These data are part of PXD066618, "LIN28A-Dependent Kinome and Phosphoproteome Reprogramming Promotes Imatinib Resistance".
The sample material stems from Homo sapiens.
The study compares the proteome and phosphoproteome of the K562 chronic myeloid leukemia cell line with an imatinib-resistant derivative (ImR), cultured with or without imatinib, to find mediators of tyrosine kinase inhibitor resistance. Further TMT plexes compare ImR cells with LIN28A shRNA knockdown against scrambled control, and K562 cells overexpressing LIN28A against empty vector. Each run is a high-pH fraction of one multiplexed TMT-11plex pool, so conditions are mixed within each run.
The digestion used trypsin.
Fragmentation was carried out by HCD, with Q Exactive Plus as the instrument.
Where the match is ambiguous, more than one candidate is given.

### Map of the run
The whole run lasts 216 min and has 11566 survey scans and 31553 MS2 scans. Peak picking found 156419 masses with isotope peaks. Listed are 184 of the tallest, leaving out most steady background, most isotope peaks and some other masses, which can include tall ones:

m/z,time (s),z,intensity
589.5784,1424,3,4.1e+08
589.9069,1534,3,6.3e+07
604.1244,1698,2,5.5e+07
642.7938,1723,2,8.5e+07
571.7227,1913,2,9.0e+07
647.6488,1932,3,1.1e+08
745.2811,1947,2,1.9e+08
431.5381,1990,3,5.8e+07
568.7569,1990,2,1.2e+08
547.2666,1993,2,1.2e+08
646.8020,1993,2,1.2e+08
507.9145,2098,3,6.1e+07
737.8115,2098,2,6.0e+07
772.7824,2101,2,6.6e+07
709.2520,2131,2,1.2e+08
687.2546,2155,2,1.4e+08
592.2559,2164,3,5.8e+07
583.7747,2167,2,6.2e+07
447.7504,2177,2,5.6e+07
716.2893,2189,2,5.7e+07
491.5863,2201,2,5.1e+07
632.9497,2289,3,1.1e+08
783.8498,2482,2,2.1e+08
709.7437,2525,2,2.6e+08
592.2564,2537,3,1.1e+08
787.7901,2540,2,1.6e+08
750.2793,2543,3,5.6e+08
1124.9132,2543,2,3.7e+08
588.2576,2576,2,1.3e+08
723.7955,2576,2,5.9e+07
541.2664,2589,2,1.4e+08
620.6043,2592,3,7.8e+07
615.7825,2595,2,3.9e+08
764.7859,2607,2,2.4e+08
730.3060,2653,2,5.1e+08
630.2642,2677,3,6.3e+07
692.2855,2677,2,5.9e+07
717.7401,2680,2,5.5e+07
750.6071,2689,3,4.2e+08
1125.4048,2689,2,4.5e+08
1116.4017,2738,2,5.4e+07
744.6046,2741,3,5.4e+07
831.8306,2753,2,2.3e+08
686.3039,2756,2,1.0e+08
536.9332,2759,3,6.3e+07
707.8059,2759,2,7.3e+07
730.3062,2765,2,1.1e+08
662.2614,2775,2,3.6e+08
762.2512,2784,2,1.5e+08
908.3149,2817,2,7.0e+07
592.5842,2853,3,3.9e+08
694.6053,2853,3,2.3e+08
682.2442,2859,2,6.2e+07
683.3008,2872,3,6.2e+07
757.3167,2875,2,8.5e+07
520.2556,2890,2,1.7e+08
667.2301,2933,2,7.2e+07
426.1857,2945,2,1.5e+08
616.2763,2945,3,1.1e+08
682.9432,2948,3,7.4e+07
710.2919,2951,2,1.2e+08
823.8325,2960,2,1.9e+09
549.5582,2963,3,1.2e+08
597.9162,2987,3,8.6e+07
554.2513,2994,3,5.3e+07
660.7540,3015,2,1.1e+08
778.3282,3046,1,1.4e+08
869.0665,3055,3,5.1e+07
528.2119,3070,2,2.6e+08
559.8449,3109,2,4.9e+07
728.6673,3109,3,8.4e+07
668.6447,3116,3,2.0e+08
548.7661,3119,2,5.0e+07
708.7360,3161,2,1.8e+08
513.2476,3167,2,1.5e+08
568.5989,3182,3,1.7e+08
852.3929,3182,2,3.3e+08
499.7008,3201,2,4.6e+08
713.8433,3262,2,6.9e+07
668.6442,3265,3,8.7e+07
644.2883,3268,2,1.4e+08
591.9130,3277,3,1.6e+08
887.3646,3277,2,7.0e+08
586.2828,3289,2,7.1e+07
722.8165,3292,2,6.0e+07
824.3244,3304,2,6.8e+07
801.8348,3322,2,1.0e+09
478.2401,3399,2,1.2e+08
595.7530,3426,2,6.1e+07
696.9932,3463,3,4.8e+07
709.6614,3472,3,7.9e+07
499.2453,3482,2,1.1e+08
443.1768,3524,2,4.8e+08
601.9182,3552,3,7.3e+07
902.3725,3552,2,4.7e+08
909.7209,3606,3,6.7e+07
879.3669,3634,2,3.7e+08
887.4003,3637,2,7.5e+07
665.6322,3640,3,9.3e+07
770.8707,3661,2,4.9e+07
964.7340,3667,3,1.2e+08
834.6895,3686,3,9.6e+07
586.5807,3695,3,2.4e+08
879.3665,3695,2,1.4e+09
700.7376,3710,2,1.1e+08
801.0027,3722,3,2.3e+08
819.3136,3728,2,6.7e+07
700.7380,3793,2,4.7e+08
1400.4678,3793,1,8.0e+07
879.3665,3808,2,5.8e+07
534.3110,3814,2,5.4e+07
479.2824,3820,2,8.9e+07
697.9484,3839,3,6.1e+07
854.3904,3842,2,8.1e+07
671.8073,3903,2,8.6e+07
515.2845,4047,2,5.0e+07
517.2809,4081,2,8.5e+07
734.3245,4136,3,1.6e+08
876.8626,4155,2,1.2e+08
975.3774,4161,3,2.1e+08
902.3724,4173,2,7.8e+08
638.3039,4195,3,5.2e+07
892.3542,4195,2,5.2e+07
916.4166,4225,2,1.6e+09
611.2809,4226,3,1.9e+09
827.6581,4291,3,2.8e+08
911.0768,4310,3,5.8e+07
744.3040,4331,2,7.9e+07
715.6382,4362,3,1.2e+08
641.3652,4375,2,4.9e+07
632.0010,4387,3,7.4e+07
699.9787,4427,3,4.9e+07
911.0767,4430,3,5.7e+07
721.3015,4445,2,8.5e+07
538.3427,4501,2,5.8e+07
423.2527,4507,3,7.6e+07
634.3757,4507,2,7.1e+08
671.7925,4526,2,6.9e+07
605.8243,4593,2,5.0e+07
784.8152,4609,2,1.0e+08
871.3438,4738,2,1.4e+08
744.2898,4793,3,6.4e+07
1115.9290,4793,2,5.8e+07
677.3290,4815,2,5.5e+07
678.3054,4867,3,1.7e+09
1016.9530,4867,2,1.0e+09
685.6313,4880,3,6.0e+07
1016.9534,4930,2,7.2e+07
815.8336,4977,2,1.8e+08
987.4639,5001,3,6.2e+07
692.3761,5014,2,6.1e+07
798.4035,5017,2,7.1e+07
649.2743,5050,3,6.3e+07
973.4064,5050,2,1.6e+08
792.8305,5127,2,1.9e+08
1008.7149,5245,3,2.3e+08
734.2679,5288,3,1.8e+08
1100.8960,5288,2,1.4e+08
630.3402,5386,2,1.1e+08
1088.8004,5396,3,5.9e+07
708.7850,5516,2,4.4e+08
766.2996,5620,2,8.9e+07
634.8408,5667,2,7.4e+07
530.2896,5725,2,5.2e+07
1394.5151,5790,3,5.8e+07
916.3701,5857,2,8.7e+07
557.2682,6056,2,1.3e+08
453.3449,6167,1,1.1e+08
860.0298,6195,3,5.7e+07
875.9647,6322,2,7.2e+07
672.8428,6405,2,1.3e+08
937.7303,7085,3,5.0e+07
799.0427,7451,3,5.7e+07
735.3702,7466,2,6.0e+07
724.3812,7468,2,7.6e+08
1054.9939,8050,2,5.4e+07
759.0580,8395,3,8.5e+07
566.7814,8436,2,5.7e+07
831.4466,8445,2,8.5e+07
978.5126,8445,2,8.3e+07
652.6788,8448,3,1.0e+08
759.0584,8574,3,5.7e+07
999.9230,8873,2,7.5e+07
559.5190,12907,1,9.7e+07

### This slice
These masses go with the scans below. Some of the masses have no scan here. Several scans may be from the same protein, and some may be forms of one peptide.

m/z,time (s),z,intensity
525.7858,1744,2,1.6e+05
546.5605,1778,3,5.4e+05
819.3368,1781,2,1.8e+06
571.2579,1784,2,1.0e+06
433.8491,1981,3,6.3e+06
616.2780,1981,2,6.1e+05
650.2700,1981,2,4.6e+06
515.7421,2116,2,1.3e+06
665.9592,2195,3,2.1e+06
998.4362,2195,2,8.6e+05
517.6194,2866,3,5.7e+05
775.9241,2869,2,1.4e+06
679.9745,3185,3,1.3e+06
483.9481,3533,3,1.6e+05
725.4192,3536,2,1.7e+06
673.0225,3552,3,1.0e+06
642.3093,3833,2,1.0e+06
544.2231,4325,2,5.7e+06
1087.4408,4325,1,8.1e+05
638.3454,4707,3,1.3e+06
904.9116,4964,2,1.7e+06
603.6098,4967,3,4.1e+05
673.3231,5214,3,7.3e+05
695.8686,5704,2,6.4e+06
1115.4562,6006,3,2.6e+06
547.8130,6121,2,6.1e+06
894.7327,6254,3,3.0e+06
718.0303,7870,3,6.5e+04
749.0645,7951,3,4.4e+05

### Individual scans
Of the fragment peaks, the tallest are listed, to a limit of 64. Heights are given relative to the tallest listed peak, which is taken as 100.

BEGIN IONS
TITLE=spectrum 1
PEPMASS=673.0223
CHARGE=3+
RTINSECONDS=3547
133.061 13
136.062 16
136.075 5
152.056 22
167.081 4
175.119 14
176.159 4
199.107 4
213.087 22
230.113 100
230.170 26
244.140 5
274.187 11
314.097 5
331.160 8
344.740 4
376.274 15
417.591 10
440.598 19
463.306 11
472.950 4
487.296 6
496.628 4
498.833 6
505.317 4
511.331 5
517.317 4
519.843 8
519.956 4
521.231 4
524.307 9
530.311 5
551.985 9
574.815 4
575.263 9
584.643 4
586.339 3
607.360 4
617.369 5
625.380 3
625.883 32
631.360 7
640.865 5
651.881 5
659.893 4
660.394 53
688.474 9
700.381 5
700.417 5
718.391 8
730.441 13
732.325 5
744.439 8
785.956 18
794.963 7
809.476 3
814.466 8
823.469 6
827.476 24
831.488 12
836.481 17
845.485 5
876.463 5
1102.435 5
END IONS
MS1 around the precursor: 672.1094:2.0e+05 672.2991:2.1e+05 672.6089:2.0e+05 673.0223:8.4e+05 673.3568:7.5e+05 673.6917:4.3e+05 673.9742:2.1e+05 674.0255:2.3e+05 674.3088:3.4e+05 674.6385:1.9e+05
Proposed sequence: [+229.1629]-TK[+229.1629]PPRPDS[+79.9663]PATTPN, medium, 80%
Assignments:
y1 133.061
TP internal 199.107
y2-NH3 213.087
y2 230.113
cleaved tag 230.170
y3 331.160
b2^2 344.740
b5-NH3^2 511.331
b5^2 519.843
b7-NH3^2 617.369
b7^2 625.883
b8-H3PO4^2 660.394
b2 688.474
b8-H2O^2 700.381
b10-H3PO4^2 744.439
b11-H3PO4^2 794.963
b12-H3PO4^2 845.485

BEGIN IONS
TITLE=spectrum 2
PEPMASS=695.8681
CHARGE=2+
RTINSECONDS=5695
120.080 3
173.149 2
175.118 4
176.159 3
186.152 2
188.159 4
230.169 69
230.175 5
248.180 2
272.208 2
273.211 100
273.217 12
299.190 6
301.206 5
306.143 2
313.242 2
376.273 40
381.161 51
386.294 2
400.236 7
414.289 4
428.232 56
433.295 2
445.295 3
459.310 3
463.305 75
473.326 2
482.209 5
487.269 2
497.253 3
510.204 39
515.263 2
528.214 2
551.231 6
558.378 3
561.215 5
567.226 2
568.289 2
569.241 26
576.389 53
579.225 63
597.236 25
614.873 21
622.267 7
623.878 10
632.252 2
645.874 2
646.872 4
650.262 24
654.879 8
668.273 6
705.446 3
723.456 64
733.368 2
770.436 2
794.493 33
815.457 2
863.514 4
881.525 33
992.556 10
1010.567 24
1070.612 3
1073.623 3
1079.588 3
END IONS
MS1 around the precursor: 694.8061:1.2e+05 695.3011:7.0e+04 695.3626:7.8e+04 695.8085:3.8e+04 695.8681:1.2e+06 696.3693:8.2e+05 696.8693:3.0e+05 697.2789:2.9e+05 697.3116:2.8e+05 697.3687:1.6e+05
Proposed sequence: [+229.1629]-C[+47.9847]ESAFLSK[+229.1629], fairly high, 90%
Assignments:
F immonium 120.080
cleaved tag 230.169
SAF internal 306.143
y1 376.273
b1 381.161
y2-H2O 445.295
y2 463.305
a2 482.209
b2 510.204
y3-H2O 558.378
a3 569.241
y3 576.389
b3-H2O 579.225
b3 597.236
b4-H2O 650.262
b4 668.273
y4-H2O 705.446
y4 723.456
y5 794.493
y6-H2O 863.514
y6 881.525
y7-H2O 992.556
y7 1010.567

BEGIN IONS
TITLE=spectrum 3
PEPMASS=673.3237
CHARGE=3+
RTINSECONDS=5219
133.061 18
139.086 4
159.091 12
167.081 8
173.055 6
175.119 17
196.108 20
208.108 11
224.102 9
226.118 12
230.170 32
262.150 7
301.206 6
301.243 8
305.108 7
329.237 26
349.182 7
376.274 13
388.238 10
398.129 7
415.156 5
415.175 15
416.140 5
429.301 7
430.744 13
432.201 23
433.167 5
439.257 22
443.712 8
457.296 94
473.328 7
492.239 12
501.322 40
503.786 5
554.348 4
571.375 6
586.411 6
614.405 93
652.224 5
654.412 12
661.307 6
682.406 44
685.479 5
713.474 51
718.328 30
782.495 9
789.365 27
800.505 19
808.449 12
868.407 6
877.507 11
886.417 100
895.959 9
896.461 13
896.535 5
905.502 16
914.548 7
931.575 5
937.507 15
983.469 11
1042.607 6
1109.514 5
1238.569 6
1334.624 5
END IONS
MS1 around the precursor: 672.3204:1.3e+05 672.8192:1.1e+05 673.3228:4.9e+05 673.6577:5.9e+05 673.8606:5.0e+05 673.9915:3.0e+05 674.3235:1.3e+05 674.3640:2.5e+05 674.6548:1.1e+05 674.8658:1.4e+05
Proposed sequence: [+229.1629]-VQPQWS[+79.9663]PPAGTQPC[+57.0215]R, high, 99%
Assignments:
W immonium 159.091
y1 175.119
QP internal 226.118
cleaved tag 230.170
a1 301.243
b1 329.237
y3-NH3 415.175
a2 429.301
y3 432.201
y8^2 443.712
b2 457.296
y9^2 492.239
b3 554.348
a4 654.412
y5 661.307
b4 682.406
y6 718.328
y7 789.365
y8-H2O 868.407
y8 886.417
b6-H3PO4 937.507
y9 983.469
y11-H3PO4 1238.569

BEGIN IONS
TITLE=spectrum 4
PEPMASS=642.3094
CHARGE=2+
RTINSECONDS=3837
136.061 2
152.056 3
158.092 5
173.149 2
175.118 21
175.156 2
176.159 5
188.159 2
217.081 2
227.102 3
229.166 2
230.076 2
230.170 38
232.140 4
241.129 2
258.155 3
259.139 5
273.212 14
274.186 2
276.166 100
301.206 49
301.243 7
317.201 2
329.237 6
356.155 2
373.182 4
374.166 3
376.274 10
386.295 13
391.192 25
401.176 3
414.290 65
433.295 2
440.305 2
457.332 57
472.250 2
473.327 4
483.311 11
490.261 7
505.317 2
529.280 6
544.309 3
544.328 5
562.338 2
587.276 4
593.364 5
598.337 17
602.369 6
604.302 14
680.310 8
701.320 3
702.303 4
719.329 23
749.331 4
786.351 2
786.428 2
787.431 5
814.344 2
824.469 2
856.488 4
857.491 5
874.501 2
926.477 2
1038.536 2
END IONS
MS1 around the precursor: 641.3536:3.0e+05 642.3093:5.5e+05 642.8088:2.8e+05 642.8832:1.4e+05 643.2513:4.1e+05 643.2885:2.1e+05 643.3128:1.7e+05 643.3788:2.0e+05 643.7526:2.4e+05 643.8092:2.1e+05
Proposed sequence: [+229.1629]-ALC[+47.9847]DNVDTR, fairly high, 90%
Assignments:
y1-NH3 158.092
y1 175.118
DT internal 217.081
DN internal 230.076
cleaved tag 230.170
y2-H2O 258.155
y2-NH3 259.139
a1 273.212
y2 276.166
b1 301.206
y3-H2O 373.182
y3-NH3 374.166
a2 386.295
y3 391.192
b2 414.290
y4-H2O 472.250
y4 490.261
y5-NH3 587.276
y5 604.302
b4 680.310
y6-H2O 701.320
y6-NH3 702.303
y6 719.329

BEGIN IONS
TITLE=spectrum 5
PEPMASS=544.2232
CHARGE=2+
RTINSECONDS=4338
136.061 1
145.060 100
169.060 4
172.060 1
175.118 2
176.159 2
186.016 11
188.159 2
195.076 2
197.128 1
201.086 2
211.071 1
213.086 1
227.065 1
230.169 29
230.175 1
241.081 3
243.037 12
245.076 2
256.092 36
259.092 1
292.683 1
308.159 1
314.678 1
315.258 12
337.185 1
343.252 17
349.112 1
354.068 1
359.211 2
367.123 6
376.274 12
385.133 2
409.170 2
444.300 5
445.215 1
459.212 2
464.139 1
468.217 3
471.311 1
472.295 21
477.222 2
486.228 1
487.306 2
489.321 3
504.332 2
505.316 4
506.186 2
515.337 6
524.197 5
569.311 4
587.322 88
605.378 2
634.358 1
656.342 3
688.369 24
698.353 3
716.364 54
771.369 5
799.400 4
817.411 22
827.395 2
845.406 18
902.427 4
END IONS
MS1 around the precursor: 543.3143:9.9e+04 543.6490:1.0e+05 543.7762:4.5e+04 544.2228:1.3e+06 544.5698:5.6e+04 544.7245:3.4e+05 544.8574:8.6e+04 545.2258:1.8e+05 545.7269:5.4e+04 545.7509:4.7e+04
Proposed sequence: [+229.1629]-IEDEEGS[+79.9663], fairly high, 90% or [+229.1629]-LEDEEGS[+79.9663], very low, 5%
I/L variants: identical fragment masses.
Assignments (best match):
y2-H3PO4 145.060
y1 186.016
ED-H2O internal 227.065
cleaved tag 230.169
EE-H2O internal 241.081
y2 243.037
ED internal 245.076
EE internal 259.092
a1 315.258
b1 343.252
y3-H2O 354.068
a2 444.300
b2 472.295
b3-H2O 569.311
b3 587.322
a4 688.369
b4-H2O 698.353
b4 716.364
a5 817.411
b5-H2O 827.395
b5 845.406
b6 902.427

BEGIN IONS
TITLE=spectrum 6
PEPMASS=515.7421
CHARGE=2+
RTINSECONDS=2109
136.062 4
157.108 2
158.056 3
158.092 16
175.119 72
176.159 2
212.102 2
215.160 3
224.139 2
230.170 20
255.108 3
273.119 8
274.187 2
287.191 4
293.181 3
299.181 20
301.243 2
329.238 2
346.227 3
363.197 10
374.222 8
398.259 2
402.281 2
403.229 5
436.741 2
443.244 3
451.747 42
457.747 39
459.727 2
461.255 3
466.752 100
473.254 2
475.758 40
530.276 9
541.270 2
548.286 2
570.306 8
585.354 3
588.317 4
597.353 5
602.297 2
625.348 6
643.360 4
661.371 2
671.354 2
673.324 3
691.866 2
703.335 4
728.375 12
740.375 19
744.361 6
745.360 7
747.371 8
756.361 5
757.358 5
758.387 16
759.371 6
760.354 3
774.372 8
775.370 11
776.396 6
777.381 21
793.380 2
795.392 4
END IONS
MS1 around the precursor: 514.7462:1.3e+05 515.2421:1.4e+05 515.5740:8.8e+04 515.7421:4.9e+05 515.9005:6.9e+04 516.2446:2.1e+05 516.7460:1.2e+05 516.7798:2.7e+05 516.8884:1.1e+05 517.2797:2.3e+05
Proposed sequence: [+229.1629]-GSSS[+79.9663]LDR, medium, 70%
Assignments:
y1-H2O 157.108
y1-NH3 158.092
y1 175.119
cleaved tag 230.170
y2-NH3 273.119
b1 287.191
a2 346.227
b2 374.222
y3 403.229
b3-H2O 443.244
b3 461.255
precursor-H3PO4^2 466.752
b4-H3PO4 530.276
b5-H3PO4 643.360
b6-H3PO4 758.387

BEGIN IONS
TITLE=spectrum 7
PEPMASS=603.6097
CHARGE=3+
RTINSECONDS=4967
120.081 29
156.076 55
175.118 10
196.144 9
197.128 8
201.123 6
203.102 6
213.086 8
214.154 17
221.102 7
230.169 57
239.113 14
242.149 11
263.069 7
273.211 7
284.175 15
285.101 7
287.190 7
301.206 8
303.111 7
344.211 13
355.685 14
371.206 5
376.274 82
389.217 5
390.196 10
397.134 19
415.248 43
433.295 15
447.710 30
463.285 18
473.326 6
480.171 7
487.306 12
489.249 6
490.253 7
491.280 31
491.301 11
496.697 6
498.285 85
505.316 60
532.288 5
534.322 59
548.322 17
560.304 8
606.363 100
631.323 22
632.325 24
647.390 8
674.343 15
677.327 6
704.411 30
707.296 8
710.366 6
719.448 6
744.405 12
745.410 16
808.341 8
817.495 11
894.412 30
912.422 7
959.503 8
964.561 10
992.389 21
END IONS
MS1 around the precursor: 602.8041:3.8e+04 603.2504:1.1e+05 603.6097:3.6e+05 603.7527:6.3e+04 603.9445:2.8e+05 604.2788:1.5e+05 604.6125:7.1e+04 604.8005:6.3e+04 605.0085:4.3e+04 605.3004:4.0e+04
Proposed sequence: [+229.1629]-ANT[+79.9663]PDS[+79.9663]DITEK[+229.1629], high, 99%
Assignments:
cleaved tag 230.169
a1 273.211
b1 301.206
y1 376.274
b2 415.248
y2-H2O 487.306
b3-H3PO4 498.285
y2 505.316
y3 606.363
b5-H3PO4 710.366
y4 719.448
b5 808.341
b7-H3PO4 992.389

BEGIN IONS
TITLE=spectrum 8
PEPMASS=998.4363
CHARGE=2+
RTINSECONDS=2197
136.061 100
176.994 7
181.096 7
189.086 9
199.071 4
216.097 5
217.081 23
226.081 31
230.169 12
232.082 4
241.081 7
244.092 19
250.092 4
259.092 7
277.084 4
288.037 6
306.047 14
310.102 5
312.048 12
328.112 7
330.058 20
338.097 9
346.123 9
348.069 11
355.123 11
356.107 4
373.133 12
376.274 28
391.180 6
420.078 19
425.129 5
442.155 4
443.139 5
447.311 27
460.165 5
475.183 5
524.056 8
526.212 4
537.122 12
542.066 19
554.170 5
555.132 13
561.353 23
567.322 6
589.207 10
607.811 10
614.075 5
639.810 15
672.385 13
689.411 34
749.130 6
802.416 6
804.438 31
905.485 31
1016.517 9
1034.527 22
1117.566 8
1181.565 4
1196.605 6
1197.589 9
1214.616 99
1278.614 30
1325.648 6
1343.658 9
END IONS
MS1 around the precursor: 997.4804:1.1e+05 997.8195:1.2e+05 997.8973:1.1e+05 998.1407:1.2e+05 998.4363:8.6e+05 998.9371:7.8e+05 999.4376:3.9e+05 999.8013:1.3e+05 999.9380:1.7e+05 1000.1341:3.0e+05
Proposed sequence: SEENEEPM[+15.9949]ETDQNAK[+229.1629], high, 99%
Assignments:
a2 189.086
b2-H2O 199.071
b2 217.081
cleaved tag 230.169
b3-H2O 328.112
b3 346.123
EEN-H2O internal 355.123
EEN internal 373.133
y1 376.274
b4-H2O 442.155
b4-NH3 443.139
y2 447.311
b4 460.165
PM[+15.9949]ET internal 475.183
y3 561.353
b5 589.207
y9-CH4SO^2 607.811
y9^2 639.810
y4-NH3 672.385
y4 689.411
y5 804.438
y6 905.485
y7-H2O 1016.517
y7 1034.527
y8-CH4SO 1117.566
y8 1181.565
y9-CH4SO 1214.616
y9 1278.614
y10-CH4SO 1343.658

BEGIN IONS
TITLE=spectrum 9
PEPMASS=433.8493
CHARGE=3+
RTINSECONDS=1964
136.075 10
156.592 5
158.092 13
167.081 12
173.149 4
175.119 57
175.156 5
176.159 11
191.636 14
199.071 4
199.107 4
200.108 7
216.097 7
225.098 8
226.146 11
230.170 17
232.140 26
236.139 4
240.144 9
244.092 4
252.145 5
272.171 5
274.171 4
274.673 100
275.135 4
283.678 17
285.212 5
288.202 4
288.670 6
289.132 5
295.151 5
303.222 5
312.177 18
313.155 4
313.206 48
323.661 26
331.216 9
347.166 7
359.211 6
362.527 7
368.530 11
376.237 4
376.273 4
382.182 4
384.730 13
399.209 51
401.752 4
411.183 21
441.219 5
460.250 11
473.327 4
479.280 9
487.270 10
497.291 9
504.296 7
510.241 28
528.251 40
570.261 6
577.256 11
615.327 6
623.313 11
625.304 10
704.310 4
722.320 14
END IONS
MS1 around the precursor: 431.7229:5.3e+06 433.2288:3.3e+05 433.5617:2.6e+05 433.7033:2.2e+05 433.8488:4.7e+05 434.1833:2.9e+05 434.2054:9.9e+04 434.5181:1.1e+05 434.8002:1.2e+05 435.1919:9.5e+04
Proposed sequence: [+229.1629]-T[+79.9663]PS[+79.9663]PESHR, high, 99%
Assignments:
y2^2 156.592
y1-NH3 158.092
y1 175.119
y3^2 200.108
cleaved tag 230.170
y2-NH3 295.151
y2 312.177
y5^2 313.155
y3-NH3 382.182
y3 399.209
b1 411.183
y4-H2O 510.241
y4 528.251
b3-H3PO4 577.256
y5 625.304

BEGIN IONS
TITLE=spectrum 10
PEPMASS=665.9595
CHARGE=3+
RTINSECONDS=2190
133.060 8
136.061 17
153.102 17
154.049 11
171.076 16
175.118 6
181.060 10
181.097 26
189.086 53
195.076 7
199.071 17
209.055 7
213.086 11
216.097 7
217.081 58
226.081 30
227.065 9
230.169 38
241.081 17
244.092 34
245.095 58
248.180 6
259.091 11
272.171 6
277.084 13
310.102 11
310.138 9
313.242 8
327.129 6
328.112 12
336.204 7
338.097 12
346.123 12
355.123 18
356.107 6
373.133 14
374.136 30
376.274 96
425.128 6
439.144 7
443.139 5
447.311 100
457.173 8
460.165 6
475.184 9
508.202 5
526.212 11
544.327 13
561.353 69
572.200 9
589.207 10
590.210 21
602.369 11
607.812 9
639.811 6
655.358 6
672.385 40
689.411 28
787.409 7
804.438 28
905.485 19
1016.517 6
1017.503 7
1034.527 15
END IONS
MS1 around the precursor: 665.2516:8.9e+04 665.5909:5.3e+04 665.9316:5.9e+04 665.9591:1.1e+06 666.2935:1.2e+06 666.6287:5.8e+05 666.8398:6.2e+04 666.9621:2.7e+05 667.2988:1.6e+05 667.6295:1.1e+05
Same neutral mass as scan 8, in a different charge state and at about the same time. The peaks in common include scan 8's y1, y2, y3, y4, y5, y6, y7 and y9^2.
Proposed sequence: SEENEEPM[+15.9949]ETDQNAK[+229.1629], high, 99%
Assignments:
a2 189.086
b2-H2O 199.071
EN-CO internal 216.097
b2 217.081
EN-H2O internal 226.081
cleaved tag 230.169
EE-H2O internal 241.081
EN internal 244.092
PM[+15.9949] internal 245.095
EE internal 259.091
M[+15.9949]E internal 277.084
b3-H2O 328.112
b3 346.123
EEN-H2O internal 355.123
EEN internal 373.133
EPM[+15.9949] internal 374.136
y1 376.274
b4-NH3 443.139
y2 447.311
b4 460.165
PM[+15.9949]ET internal 475.184
y3-NH3 544.327
y3 561.353
b5 589.207
PM[+15.9949]ETD internal 590.210
y9-CH4SO^2 607.812
y9^2 639.811
y4-NH3 672.385
y4 689.411
y5-NH3 787.409
y5 804.438
y6 905.485
y7-H2O 1016.517
y7-NH3 1017.503
y7 1034.527

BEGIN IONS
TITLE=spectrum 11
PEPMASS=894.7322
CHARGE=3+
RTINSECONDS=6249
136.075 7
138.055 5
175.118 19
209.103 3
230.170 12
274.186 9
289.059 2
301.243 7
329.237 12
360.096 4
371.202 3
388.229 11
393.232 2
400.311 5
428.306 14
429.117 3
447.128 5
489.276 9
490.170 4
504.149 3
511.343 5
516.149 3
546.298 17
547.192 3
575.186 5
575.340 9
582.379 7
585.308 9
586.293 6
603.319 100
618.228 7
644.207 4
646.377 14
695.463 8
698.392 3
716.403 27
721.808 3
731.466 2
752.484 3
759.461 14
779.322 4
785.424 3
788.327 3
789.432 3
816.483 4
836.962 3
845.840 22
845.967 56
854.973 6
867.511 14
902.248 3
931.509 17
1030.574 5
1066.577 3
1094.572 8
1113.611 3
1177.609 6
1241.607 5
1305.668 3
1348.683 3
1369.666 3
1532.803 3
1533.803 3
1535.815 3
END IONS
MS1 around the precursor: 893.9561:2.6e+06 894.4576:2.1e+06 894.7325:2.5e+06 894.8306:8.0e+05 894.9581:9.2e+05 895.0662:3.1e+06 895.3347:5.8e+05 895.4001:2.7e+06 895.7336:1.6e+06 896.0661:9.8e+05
Proposed sequence: not identified

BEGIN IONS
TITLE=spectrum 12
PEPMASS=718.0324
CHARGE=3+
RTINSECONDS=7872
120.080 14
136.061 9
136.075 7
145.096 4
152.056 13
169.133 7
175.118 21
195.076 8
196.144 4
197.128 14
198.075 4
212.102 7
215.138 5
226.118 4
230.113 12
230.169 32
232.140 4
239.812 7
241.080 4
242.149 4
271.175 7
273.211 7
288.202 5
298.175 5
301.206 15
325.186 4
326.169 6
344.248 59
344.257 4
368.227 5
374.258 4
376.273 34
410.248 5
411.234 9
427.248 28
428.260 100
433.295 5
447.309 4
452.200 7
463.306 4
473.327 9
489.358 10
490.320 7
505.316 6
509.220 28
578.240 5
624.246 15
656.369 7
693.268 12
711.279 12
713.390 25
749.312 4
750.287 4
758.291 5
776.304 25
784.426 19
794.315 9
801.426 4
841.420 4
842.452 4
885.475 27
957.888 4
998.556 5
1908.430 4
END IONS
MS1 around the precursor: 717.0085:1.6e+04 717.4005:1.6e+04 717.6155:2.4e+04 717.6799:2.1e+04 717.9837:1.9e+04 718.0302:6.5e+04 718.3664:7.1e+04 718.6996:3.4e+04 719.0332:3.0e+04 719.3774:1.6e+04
Proposed sequence: [+229.1629]-AC[+47.9847]GDSTLTQITAGLDPVGR, fairly high, 90%
Assignments:
PV-CO internal 169.133
y1 175.118
PV internal 197.128
TQ-H2O internal 212.102
TL internal 215.138
TQ internal 230.113
cleaved tag 230.169
y2 232.140
QI internal 242.149
a1 273.211
b1 301.206
LDP internal 326.169
y4-H2O 410.248
y4-NH3 411.234
y4 428.260
b2 452.200
b3 509.220
b4 624.246
y6 656.369
b5-H2O 693.268
b5 711.279
y7 713.390
y8 784.426
b6-H2O 794.315
y9 885.475
y10 998.556

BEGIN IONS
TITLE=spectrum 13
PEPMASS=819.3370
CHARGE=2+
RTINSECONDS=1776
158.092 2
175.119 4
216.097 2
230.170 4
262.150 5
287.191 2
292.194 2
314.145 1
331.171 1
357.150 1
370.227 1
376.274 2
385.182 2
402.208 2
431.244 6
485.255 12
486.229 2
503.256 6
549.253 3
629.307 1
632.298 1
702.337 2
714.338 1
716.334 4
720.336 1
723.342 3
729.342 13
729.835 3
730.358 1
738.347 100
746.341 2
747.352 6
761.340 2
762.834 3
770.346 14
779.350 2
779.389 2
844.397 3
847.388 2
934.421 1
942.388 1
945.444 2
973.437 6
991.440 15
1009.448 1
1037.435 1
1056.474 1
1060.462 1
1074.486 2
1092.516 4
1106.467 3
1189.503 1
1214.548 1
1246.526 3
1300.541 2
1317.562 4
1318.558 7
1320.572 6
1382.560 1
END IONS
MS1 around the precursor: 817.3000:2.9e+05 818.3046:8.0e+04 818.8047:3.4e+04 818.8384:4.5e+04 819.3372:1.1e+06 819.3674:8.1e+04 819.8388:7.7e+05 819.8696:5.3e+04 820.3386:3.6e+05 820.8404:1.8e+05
Proposed sequence: [+229.1629]-GM[+15.9949]DGSTNETAS[+79.9663]SR, fairly high, 90%
Assignments:
y1-NH3 158.092
y1 175.119
cleaved tag 230.170
y2 262.150
b1 287.191
y3-H3PO4 331.171
b2-CH4SO 370.227
y4-H3PO4 402.208
b3-CH4SO 485.255
y5-H3PO4 503.256
b3 549.253
b5-CH4SO 629.307
y6-H3PO4 632.298
b6-CH4SO 730.358
y7-H3PO4 746.341
precursor-H3PO4^2 770.346
b7-CH4SO 844.397
y8-H3PO4 847.388
y9-H3PO4 934.421
b8-CH4SO 973.437
y10-H3PO4 991.440
a8 1009.448
b8 1037.435
b9-CH4SO 1074.486
y11-H3PO4 1106.467

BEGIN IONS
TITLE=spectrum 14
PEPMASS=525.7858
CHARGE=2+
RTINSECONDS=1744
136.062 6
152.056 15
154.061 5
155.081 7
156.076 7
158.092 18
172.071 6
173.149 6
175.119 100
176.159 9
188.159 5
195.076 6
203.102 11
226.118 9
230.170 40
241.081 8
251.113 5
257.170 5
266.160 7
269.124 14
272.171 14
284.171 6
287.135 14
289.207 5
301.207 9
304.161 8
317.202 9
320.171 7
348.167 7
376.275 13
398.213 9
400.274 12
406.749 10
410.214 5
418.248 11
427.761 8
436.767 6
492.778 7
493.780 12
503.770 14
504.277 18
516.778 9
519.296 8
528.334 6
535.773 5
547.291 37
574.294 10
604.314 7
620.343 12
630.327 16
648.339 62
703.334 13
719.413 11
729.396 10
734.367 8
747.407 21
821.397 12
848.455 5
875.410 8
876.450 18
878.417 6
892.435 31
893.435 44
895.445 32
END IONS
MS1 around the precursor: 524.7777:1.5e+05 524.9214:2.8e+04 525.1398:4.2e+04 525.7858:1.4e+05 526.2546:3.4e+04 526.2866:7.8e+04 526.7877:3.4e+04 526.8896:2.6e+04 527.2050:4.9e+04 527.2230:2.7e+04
Proposed sequence: [+229.1629]-STETVER, high, 99%
Assignments:
y1-NH3 158.092
y1 175.119
cleaved tag 230.170
y2-NH3 287.135
a1 289.207
y2 304.161
b1 317.202
b2 418.248
y4 504.277
precursor-H2O^2 516.778
a3 519.296
b3 547.291
a4 620.343
b4-H2O 630.327
b4 648.339
a5 719.413
b5-H2O 729.396
y6 734.367
b5 747.407
a6 848.455
b6 876.450

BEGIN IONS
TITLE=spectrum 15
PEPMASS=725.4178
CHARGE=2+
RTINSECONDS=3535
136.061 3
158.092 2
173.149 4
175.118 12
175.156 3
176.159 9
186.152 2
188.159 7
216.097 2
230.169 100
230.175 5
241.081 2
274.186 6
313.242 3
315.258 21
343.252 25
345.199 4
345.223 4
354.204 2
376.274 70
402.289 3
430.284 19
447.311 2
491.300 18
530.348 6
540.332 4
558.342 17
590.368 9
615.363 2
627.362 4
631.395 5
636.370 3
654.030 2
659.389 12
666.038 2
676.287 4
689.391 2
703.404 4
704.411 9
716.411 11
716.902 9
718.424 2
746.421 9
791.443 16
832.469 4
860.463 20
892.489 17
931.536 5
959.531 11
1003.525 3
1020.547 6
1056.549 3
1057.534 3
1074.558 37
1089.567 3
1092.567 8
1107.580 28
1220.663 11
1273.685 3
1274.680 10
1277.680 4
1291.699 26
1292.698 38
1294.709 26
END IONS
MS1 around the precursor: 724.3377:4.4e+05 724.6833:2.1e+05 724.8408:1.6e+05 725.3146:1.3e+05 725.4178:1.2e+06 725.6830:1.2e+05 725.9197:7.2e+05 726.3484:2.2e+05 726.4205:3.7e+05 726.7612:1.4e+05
Proposed sequence: [+229.1629]-LSQTSNVDK[+229.1629], high, 99%
Assignments:
SQ internal 216.097
cleaved tag 230.169
a1 315.258
b1 343.252
y1 376.274
a2 402.289
b2 430.284
y2 491.300
a3 530.348
b3-H2O 540.332
b3 558.342
y3 590.368
a4 631.395
b4 659.389
y4 704.411
precursor-H2O^2 716.411
precursor-NH3^2 716.902
a5 718.424
b5 746.421
y5 791.443
a6 832.469
b6 860.463
y6 892.489
a7 931.536
b7 959.531
y7-NH3 1003.525
y7 1020.547
b8-H2O 1056.549
b8-NH3 1057.534
b8 1074.558
y8-H2O 1089.567
y8 1107.580

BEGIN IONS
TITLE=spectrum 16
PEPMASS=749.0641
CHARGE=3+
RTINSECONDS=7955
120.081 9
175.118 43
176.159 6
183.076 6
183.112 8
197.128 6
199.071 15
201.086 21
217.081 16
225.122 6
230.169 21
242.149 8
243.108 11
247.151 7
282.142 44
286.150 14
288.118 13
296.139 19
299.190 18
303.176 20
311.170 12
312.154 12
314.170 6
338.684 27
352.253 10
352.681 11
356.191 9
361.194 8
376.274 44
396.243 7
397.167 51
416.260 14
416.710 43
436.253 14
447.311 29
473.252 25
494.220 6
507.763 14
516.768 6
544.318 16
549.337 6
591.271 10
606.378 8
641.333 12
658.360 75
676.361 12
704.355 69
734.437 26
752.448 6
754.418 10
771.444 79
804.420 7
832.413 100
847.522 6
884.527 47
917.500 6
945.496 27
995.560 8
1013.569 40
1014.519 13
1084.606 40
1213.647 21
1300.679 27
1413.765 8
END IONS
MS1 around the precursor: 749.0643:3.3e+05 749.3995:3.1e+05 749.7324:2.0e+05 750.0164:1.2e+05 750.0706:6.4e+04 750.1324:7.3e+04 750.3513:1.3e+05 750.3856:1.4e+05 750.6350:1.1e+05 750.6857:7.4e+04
Proposed sequence: [+229.1629]-S[+79.9663]PPLQLSEAELLNQLQR, high, 99%
Assignments:
y1 175.118
EA-H2O internal 183.076
SE-H2O internal 199.071
EA internal 201.086
SE internal 217.081
cleaved tag 230.169
LQ internal 242.149
NQ internal 243.108
y2-NH3 286.150
SEA internal 288.118
y2 303.176
AEL internal 314.170
LNQ internal 356.191
b2-H3PO4 396.243
b1 397.167
y3 416.260
PPLQ internal 436.253
b2 494.220
y4 544.318
PPLQL internal 549.337
b3 591.271
b4-H3PO4 606.378
y5-NH3 641.333
y5 658.360
a4 676.361
b4 704.355
b5-H3PO4 734.437
y6-NH3 754.418
y6 771.444
a5 804.420
b5 832.413
b6-H3PO4 847.522
y7 884.527
a6 917.500
b6 945.496
y8-H2O 995.560
y8 1013.569
b7-H2O 1014.519
y9 1084.606
y10 1213.647
y11 1300.679
y12 1413.765

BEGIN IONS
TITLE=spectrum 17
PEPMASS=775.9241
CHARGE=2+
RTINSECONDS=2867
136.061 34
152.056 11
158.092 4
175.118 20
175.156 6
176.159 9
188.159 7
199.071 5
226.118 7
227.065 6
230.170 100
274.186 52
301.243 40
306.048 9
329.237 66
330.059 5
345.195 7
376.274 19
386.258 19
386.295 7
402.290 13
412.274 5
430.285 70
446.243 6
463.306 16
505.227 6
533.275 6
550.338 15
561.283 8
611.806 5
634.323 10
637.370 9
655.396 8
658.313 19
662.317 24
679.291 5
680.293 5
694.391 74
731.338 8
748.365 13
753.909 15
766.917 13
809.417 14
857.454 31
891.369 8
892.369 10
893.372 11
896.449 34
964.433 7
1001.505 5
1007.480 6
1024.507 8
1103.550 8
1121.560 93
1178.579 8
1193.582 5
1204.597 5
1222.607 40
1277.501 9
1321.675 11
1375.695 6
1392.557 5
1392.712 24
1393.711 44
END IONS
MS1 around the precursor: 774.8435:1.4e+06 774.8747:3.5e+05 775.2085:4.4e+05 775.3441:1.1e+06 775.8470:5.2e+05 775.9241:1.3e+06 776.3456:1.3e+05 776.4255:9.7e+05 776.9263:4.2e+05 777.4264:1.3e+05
Proposed sequence: [+229.1629]-VTPQSDGSSSK[+229.1629], high, 99%
Assignments:
PQ internal 226.118
cleaved tag 230.170
a1 301.243
b1 329.237
y1 376.274
a2 402.290
b2-H2O 412.274
b2 430.285
y2 463.306
y3 550.338
y9^2 561.283
y10^2 611.806
y4 637.370
b4 655.396
y5 694.391
precursor-H2O^2 766.917
y6 809.417
b6 857.454
y7 896.449
b8 1001.505
y8-NH3 1007.480
y8 1024.507
y9-H2O 1103.550
y9 1121.560
y10-H2O 1204.597
y10 1222.607

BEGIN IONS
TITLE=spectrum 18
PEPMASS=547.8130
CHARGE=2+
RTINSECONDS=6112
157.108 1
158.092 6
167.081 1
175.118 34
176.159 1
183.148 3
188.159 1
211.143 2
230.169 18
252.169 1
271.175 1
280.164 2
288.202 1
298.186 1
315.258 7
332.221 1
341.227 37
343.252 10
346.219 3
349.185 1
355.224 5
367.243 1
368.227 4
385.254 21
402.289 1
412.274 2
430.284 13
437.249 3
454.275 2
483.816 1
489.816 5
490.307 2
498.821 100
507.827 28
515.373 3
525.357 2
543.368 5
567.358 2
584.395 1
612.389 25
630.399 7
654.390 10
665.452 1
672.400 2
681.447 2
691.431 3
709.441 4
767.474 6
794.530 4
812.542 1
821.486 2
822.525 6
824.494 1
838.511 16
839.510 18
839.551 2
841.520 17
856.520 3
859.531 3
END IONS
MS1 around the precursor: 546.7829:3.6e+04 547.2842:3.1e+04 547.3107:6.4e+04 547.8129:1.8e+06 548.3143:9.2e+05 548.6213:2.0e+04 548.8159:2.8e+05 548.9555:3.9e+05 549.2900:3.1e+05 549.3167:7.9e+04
Proposed sequence: [+229.1629]-LSLS[+79.9663]PLR, high, 99%
Assignments:
y1-H2O 157.108
y1-NH3 158.092
y1 175.118
PL-CO internal 183.148
PL internal 211.143
cleaved tag 230.169
y2-NH3 271.175
y2 288.202
a1 315.258
b1 343.252
y3-H2O 367.243
y3-NH3 368.227
y3 385.254
a2 402.289
b2-H2O 412.274
b2 430.284
y4-H3PO4 454.275
precursor-H3PO4^2 498.821
a3 515.373
b3-H2O 525.357
b3 543.368
y5-H3PO4 567.358
b4-H3PO4 612.389
y6-H3PO4 654.390
b5-H3PO4 709.441
b6-H3PO4 822.525

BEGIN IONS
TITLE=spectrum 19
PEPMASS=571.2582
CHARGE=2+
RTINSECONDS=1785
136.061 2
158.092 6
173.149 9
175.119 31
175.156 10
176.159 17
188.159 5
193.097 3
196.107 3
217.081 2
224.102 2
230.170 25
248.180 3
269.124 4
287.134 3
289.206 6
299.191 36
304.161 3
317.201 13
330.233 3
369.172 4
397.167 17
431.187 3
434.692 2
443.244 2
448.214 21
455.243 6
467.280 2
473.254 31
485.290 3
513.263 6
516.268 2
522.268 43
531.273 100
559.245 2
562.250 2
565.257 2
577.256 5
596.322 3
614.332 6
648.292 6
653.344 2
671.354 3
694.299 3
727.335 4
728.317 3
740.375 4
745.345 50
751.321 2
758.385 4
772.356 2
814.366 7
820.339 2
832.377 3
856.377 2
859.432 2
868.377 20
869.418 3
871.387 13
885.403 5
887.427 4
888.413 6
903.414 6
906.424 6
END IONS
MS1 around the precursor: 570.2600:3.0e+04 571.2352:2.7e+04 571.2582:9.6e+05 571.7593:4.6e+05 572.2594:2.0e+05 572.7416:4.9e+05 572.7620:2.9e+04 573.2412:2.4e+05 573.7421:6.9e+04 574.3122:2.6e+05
Proposed sequence: [+229.1629]-S[+79.9663]PAEGSER, high, 99%
Assignments:
y1-NH3 158.092
y1 175.119
cleaved tag 230.170
y2-NH3 287.134
y2 304.161
a1 369.172
b1 397.167
y4-NH3 431.187
y4 448.214
b3-H3PO4 467.280
precursor-H3PO4^2 522.268
y5-H2O 559.245
precursor-H2O^2 562.250
b3 565.257
y5 577.256
b4-H3PO4 596.322
y6 648.292
b5-H3PO4 653.344
b4 694.299
y7-H2O 727.335
y7-NH3 728.317
b6-H3PO4 740.375
y7 745.345
b5 751.321
b6-H2O 820.339
b7-H3PO4 869.418

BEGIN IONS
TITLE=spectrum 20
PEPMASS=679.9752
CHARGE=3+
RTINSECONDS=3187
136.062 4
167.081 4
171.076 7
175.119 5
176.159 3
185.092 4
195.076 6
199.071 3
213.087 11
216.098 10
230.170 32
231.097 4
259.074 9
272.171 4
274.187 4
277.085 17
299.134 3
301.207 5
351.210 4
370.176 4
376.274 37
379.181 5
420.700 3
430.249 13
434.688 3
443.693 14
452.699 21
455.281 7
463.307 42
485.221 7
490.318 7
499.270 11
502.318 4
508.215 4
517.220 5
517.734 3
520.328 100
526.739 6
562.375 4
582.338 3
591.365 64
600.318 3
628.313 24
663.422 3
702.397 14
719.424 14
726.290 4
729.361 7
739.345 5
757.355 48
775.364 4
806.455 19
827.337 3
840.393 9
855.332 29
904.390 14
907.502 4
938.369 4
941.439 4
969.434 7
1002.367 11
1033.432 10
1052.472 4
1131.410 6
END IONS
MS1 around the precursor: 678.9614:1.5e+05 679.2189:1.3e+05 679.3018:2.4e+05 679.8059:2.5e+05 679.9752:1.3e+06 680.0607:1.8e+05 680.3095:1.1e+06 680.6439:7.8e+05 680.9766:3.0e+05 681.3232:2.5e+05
Proposed sequence: [+229.1629]-AES[+79.9663]EEM[+15.9949]ETSQAGSK[+229.1629], high, 99%
Assignments:
ET-H2O internal 213.087
SQ internal 216.098
cleaved tag 230.170
ET internal 231.097
EM[+15.9949]-H2O internal 259.074
EM[+15.9949] internal 277.085
b1 301.207
y5-H2O^2 351.210
y1 376.274
b2 430.249
y2 463.307
b3-H3PO4 499.270
y3-H2O 502.318
y3 520.328
y4 591.365
b4-H3PO4 628.313
y5-NH3 702.397
y5 719.424
b4 726.290
b5-H3PO4 757.355
y6 806.455
a5 827.337
b5 855.332
b6-H3PO4 904.390
y7 907.502
b6-CH4SO 938.369
b6 1002.367
b7-H3PO4 1033.432
b7 1131.410

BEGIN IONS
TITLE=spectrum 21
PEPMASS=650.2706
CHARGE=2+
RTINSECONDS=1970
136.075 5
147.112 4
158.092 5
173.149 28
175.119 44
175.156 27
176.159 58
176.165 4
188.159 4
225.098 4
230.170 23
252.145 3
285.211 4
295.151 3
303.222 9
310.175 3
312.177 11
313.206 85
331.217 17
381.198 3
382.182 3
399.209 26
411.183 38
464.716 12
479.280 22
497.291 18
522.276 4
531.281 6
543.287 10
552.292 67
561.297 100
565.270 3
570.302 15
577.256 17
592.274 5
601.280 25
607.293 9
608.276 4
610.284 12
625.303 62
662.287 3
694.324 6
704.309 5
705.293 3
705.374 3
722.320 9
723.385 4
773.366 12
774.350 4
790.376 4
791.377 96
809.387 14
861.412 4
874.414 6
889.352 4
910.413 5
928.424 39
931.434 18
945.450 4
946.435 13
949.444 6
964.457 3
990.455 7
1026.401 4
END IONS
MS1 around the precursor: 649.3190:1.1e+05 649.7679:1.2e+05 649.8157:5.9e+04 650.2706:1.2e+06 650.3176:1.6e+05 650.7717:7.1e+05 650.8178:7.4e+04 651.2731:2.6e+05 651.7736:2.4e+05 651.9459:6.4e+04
The same neutral mass as scan 9, in a different charge state and at about the same time. The peaks in common include scan 9's b1, y1, y2, y3 and y5.
Proposed sequence: [+229.1629]-T[+79.9663]PS[+79.9663]PESHR, high, 99%
Assignments:
y1-NH3 158.092
y1 175.119
cleaved tag 230.170
y2-NH3 295.151
y2 312.177
y3-H2O 381.198
y3-NH3 382.182
y3 399.209
b1 411.183
b3-H3PO4 577.256
precursor-H3PO4^2 601.280
y5-H2O 607.293
y5-NH3 608.276
y5 625.303
y6-H3PO4 694.324
y7-H3PO4 791.377
y7 889.352

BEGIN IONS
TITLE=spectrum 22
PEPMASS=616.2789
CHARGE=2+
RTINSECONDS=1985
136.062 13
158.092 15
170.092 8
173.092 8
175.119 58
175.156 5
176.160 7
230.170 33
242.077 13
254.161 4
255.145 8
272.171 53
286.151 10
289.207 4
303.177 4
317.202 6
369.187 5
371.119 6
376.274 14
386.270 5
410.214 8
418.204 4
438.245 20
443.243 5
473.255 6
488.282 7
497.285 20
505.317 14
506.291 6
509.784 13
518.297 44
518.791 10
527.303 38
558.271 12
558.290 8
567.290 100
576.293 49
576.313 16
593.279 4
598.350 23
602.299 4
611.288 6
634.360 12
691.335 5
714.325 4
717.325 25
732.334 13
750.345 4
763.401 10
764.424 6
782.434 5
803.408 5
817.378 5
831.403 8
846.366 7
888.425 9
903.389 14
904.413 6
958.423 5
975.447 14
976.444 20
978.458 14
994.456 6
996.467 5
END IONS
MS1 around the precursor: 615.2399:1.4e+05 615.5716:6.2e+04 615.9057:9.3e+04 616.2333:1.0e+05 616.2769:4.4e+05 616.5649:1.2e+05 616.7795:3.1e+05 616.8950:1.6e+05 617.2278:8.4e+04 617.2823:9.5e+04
Proposed sequence: [+229.1629]-SGS[+79.9663]DSSVGAR, fairly high, 95%
Assignments:
y1-NH3 158.092
y1 175.119
cleaved tag 230.170
y3-NH3 286.151
a1 289.207
y3 303.177
b1 317.202
b3-H3PO4 443.243
b4-H3PO4 558.271
precursor-H3PO4^2 567.290
y6 576.313
y7 691.335
b6-H3PO4 732.334
y9-H3PO4 817.378
b7-H3PO4 831.403
b8-H3PO4 888.425

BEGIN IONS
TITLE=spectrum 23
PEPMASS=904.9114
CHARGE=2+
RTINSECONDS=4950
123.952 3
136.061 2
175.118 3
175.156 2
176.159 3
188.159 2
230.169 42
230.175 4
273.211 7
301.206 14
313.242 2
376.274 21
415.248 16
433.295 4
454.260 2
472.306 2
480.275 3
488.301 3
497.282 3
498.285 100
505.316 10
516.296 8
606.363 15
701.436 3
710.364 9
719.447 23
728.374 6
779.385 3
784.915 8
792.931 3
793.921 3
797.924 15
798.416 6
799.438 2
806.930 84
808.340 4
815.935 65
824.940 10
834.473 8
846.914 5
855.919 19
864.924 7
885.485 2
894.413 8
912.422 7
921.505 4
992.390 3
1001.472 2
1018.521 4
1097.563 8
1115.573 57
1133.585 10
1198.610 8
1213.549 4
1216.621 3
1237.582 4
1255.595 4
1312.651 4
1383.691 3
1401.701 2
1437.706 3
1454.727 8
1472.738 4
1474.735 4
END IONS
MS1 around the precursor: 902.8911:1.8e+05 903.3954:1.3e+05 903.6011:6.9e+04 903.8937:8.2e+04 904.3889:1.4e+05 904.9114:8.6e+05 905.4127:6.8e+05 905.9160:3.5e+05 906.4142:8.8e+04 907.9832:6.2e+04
The same neutral mass as scan 7, at another charge and at about the same time. The peaks in common include that scan's b1, b2, b5, y1, y2, y3 and y4.
Proposed sequence: [+229.1629]-ANT[+79.9663]PDS[+79.9663]DITEK[+229.1629], high, 99%
Assignments:
cleaved tag 230.169
a1 273.211
b1 301.206
y1 376.274
b2 415.248
b3-H3PO4 498.285
y2 505.316
y3 606.363
y4-H2O 701.436
b5-H3PO4 710.364
y4 719.447
b5 808.340
y5 834.473
precursor-H3PO4^2 855.919
b7-H3PO4 992.390
y6 1001.472
y7-H3PO4 1018.521
y8-H3PO4 1115.573
y8 1213.549

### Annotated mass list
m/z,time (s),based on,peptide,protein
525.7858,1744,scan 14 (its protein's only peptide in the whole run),[+229.1629]-STETVER,HDAC6 (rests on one peptide)
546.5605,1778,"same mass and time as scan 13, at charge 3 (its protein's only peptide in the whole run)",[+229.1629]-GM[+15.9949]DGSTNETAS[+79.9663]SR,RRP15 (rests on one peptide)
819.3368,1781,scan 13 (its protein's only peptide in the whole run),[+229.1629]-GM[+15.9949]DGSTNETAS[+79.9663]SR,RRP15 (rests on one peptide)
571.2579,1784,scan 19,[+229.1629]-S[+79.9663]PAEGSER,MAP1S
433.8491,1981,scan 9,[+229.1629]-T[+79.9663]PS[+79.9663]PESHR,MAP1S
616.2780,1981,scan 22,[+229.1629]-SGS[+79.9663]DSSVGAR,BIRC6
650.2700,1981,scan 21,[+229.1629]-T[+79.9663]PS[+79.9663]PESHR,MAP1S
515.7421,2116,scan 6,[+229.1629]-GSSS[+79.9663]LDR (uncertain),"BIRC6, if the peptide is right"
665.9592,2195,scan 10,SEENEEPM[+15.9949]ETDQNAK[+229.1629],HSPA4
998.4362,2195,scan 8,SEENEEPM[+15.9949]ETDQNAK[+229.1629],HSPA4
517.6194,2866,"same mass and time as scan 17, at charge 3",[+229.1629]-VTPQSDGSSSK[+229.1629],HSPA4
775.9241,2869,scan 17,[+229.1629]-VTPQSDGSSSK[+229.1629],HSPA4
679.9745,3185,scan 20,[+229.1629]-AES[+79.9663]EEM[+15.9949]ETSQAGSK[+229.1629],HSPA4
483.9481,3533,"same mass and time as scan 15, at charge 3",[+229.1629]-LSQTSNVDK[+229.1629],PCNA
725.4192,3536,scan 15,[+229.1629]-LSQTSNVDK[+229.1629],PCNA
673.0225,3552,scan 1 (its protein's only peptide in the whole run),[+229.1629]-TK[+229.1629]PPRPDS[+79.9663]PATTPN (uncertain),"ELF1, if the peptide is right (rests on one peptide)"
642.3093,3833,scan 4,[+229.1629]-ALC[+47.9847]DNVDTR,CARS1
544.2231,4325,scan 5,[+229.1629]-IEDEEGS[+79.9663],PCNA (or a close relative)
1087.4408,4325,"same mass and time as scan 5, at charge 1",[+229.1629]-IEDEEGS[+79.9663],PCNA (or a close relative)
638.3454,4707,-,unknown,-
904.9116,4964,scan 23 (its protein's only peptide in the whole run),[+229.1629]-ANT[+79.9663]PDS[+79.9663]DITEK[+229.1629],SMARCAD1 (rests on one peptide)
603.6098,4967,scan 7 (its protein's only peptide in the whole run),[+229.1629]-ANT[+79.9663]PDS[+79.9663]DITEK[+229.1629],SMARCAD1 (rests on one peptide)
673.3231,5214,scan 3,[+229.1629]-VQPQWS[+79.9663]PPAGTQPC[+57.0215]R,CARS1
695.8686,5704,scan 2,[+229.1629]-C[+47.9847]ESAFLSK[+229.1629],RPL24
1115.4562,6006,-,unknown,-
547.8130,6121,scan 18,[+229.1629]-LSLS[+79.9663]PLR,MAP1S
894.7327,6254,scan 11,unknown,-
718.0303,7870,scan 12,[+229.1629]-AC[+47.9847]GDSTLTQITAGLDPVGR,GNB2
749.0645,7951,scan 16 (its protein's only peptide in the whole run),[+229.1629]-S[+79.9663]PPLQLSEAELLNQLQR,ZNF646 (rests on one peptide)

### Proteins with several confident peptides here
- Scans 3 and 4: 2 peptides of Cysteine--tRNA ligase, cytoplasmic (CARS1, P49589). These scans cover residues 14-28 and 504-512 of its 748 residues.
- Scans 5 and 15: 2 peptides of Proliferating cell nuclear antigen (PCNA, P12004). These scans cover residues 182-190 and 255-261 of its 261 residues. 1 of the peptides could also come from a close relative.
- Scans 8, 10, 17 and 20: 3 peptides of Heat shock 70 kDa protein 4 (HSPA4, P34932). These scans cover residues 467-477, 503-517 and 544-557 of its 840 residues.
- Scans 9, 18, 19 and 21: 3 peptides of Microtubule-associated protein 1S (MAP1S, Q66K74). These scans cover residues 638-660 of its 1059 residues.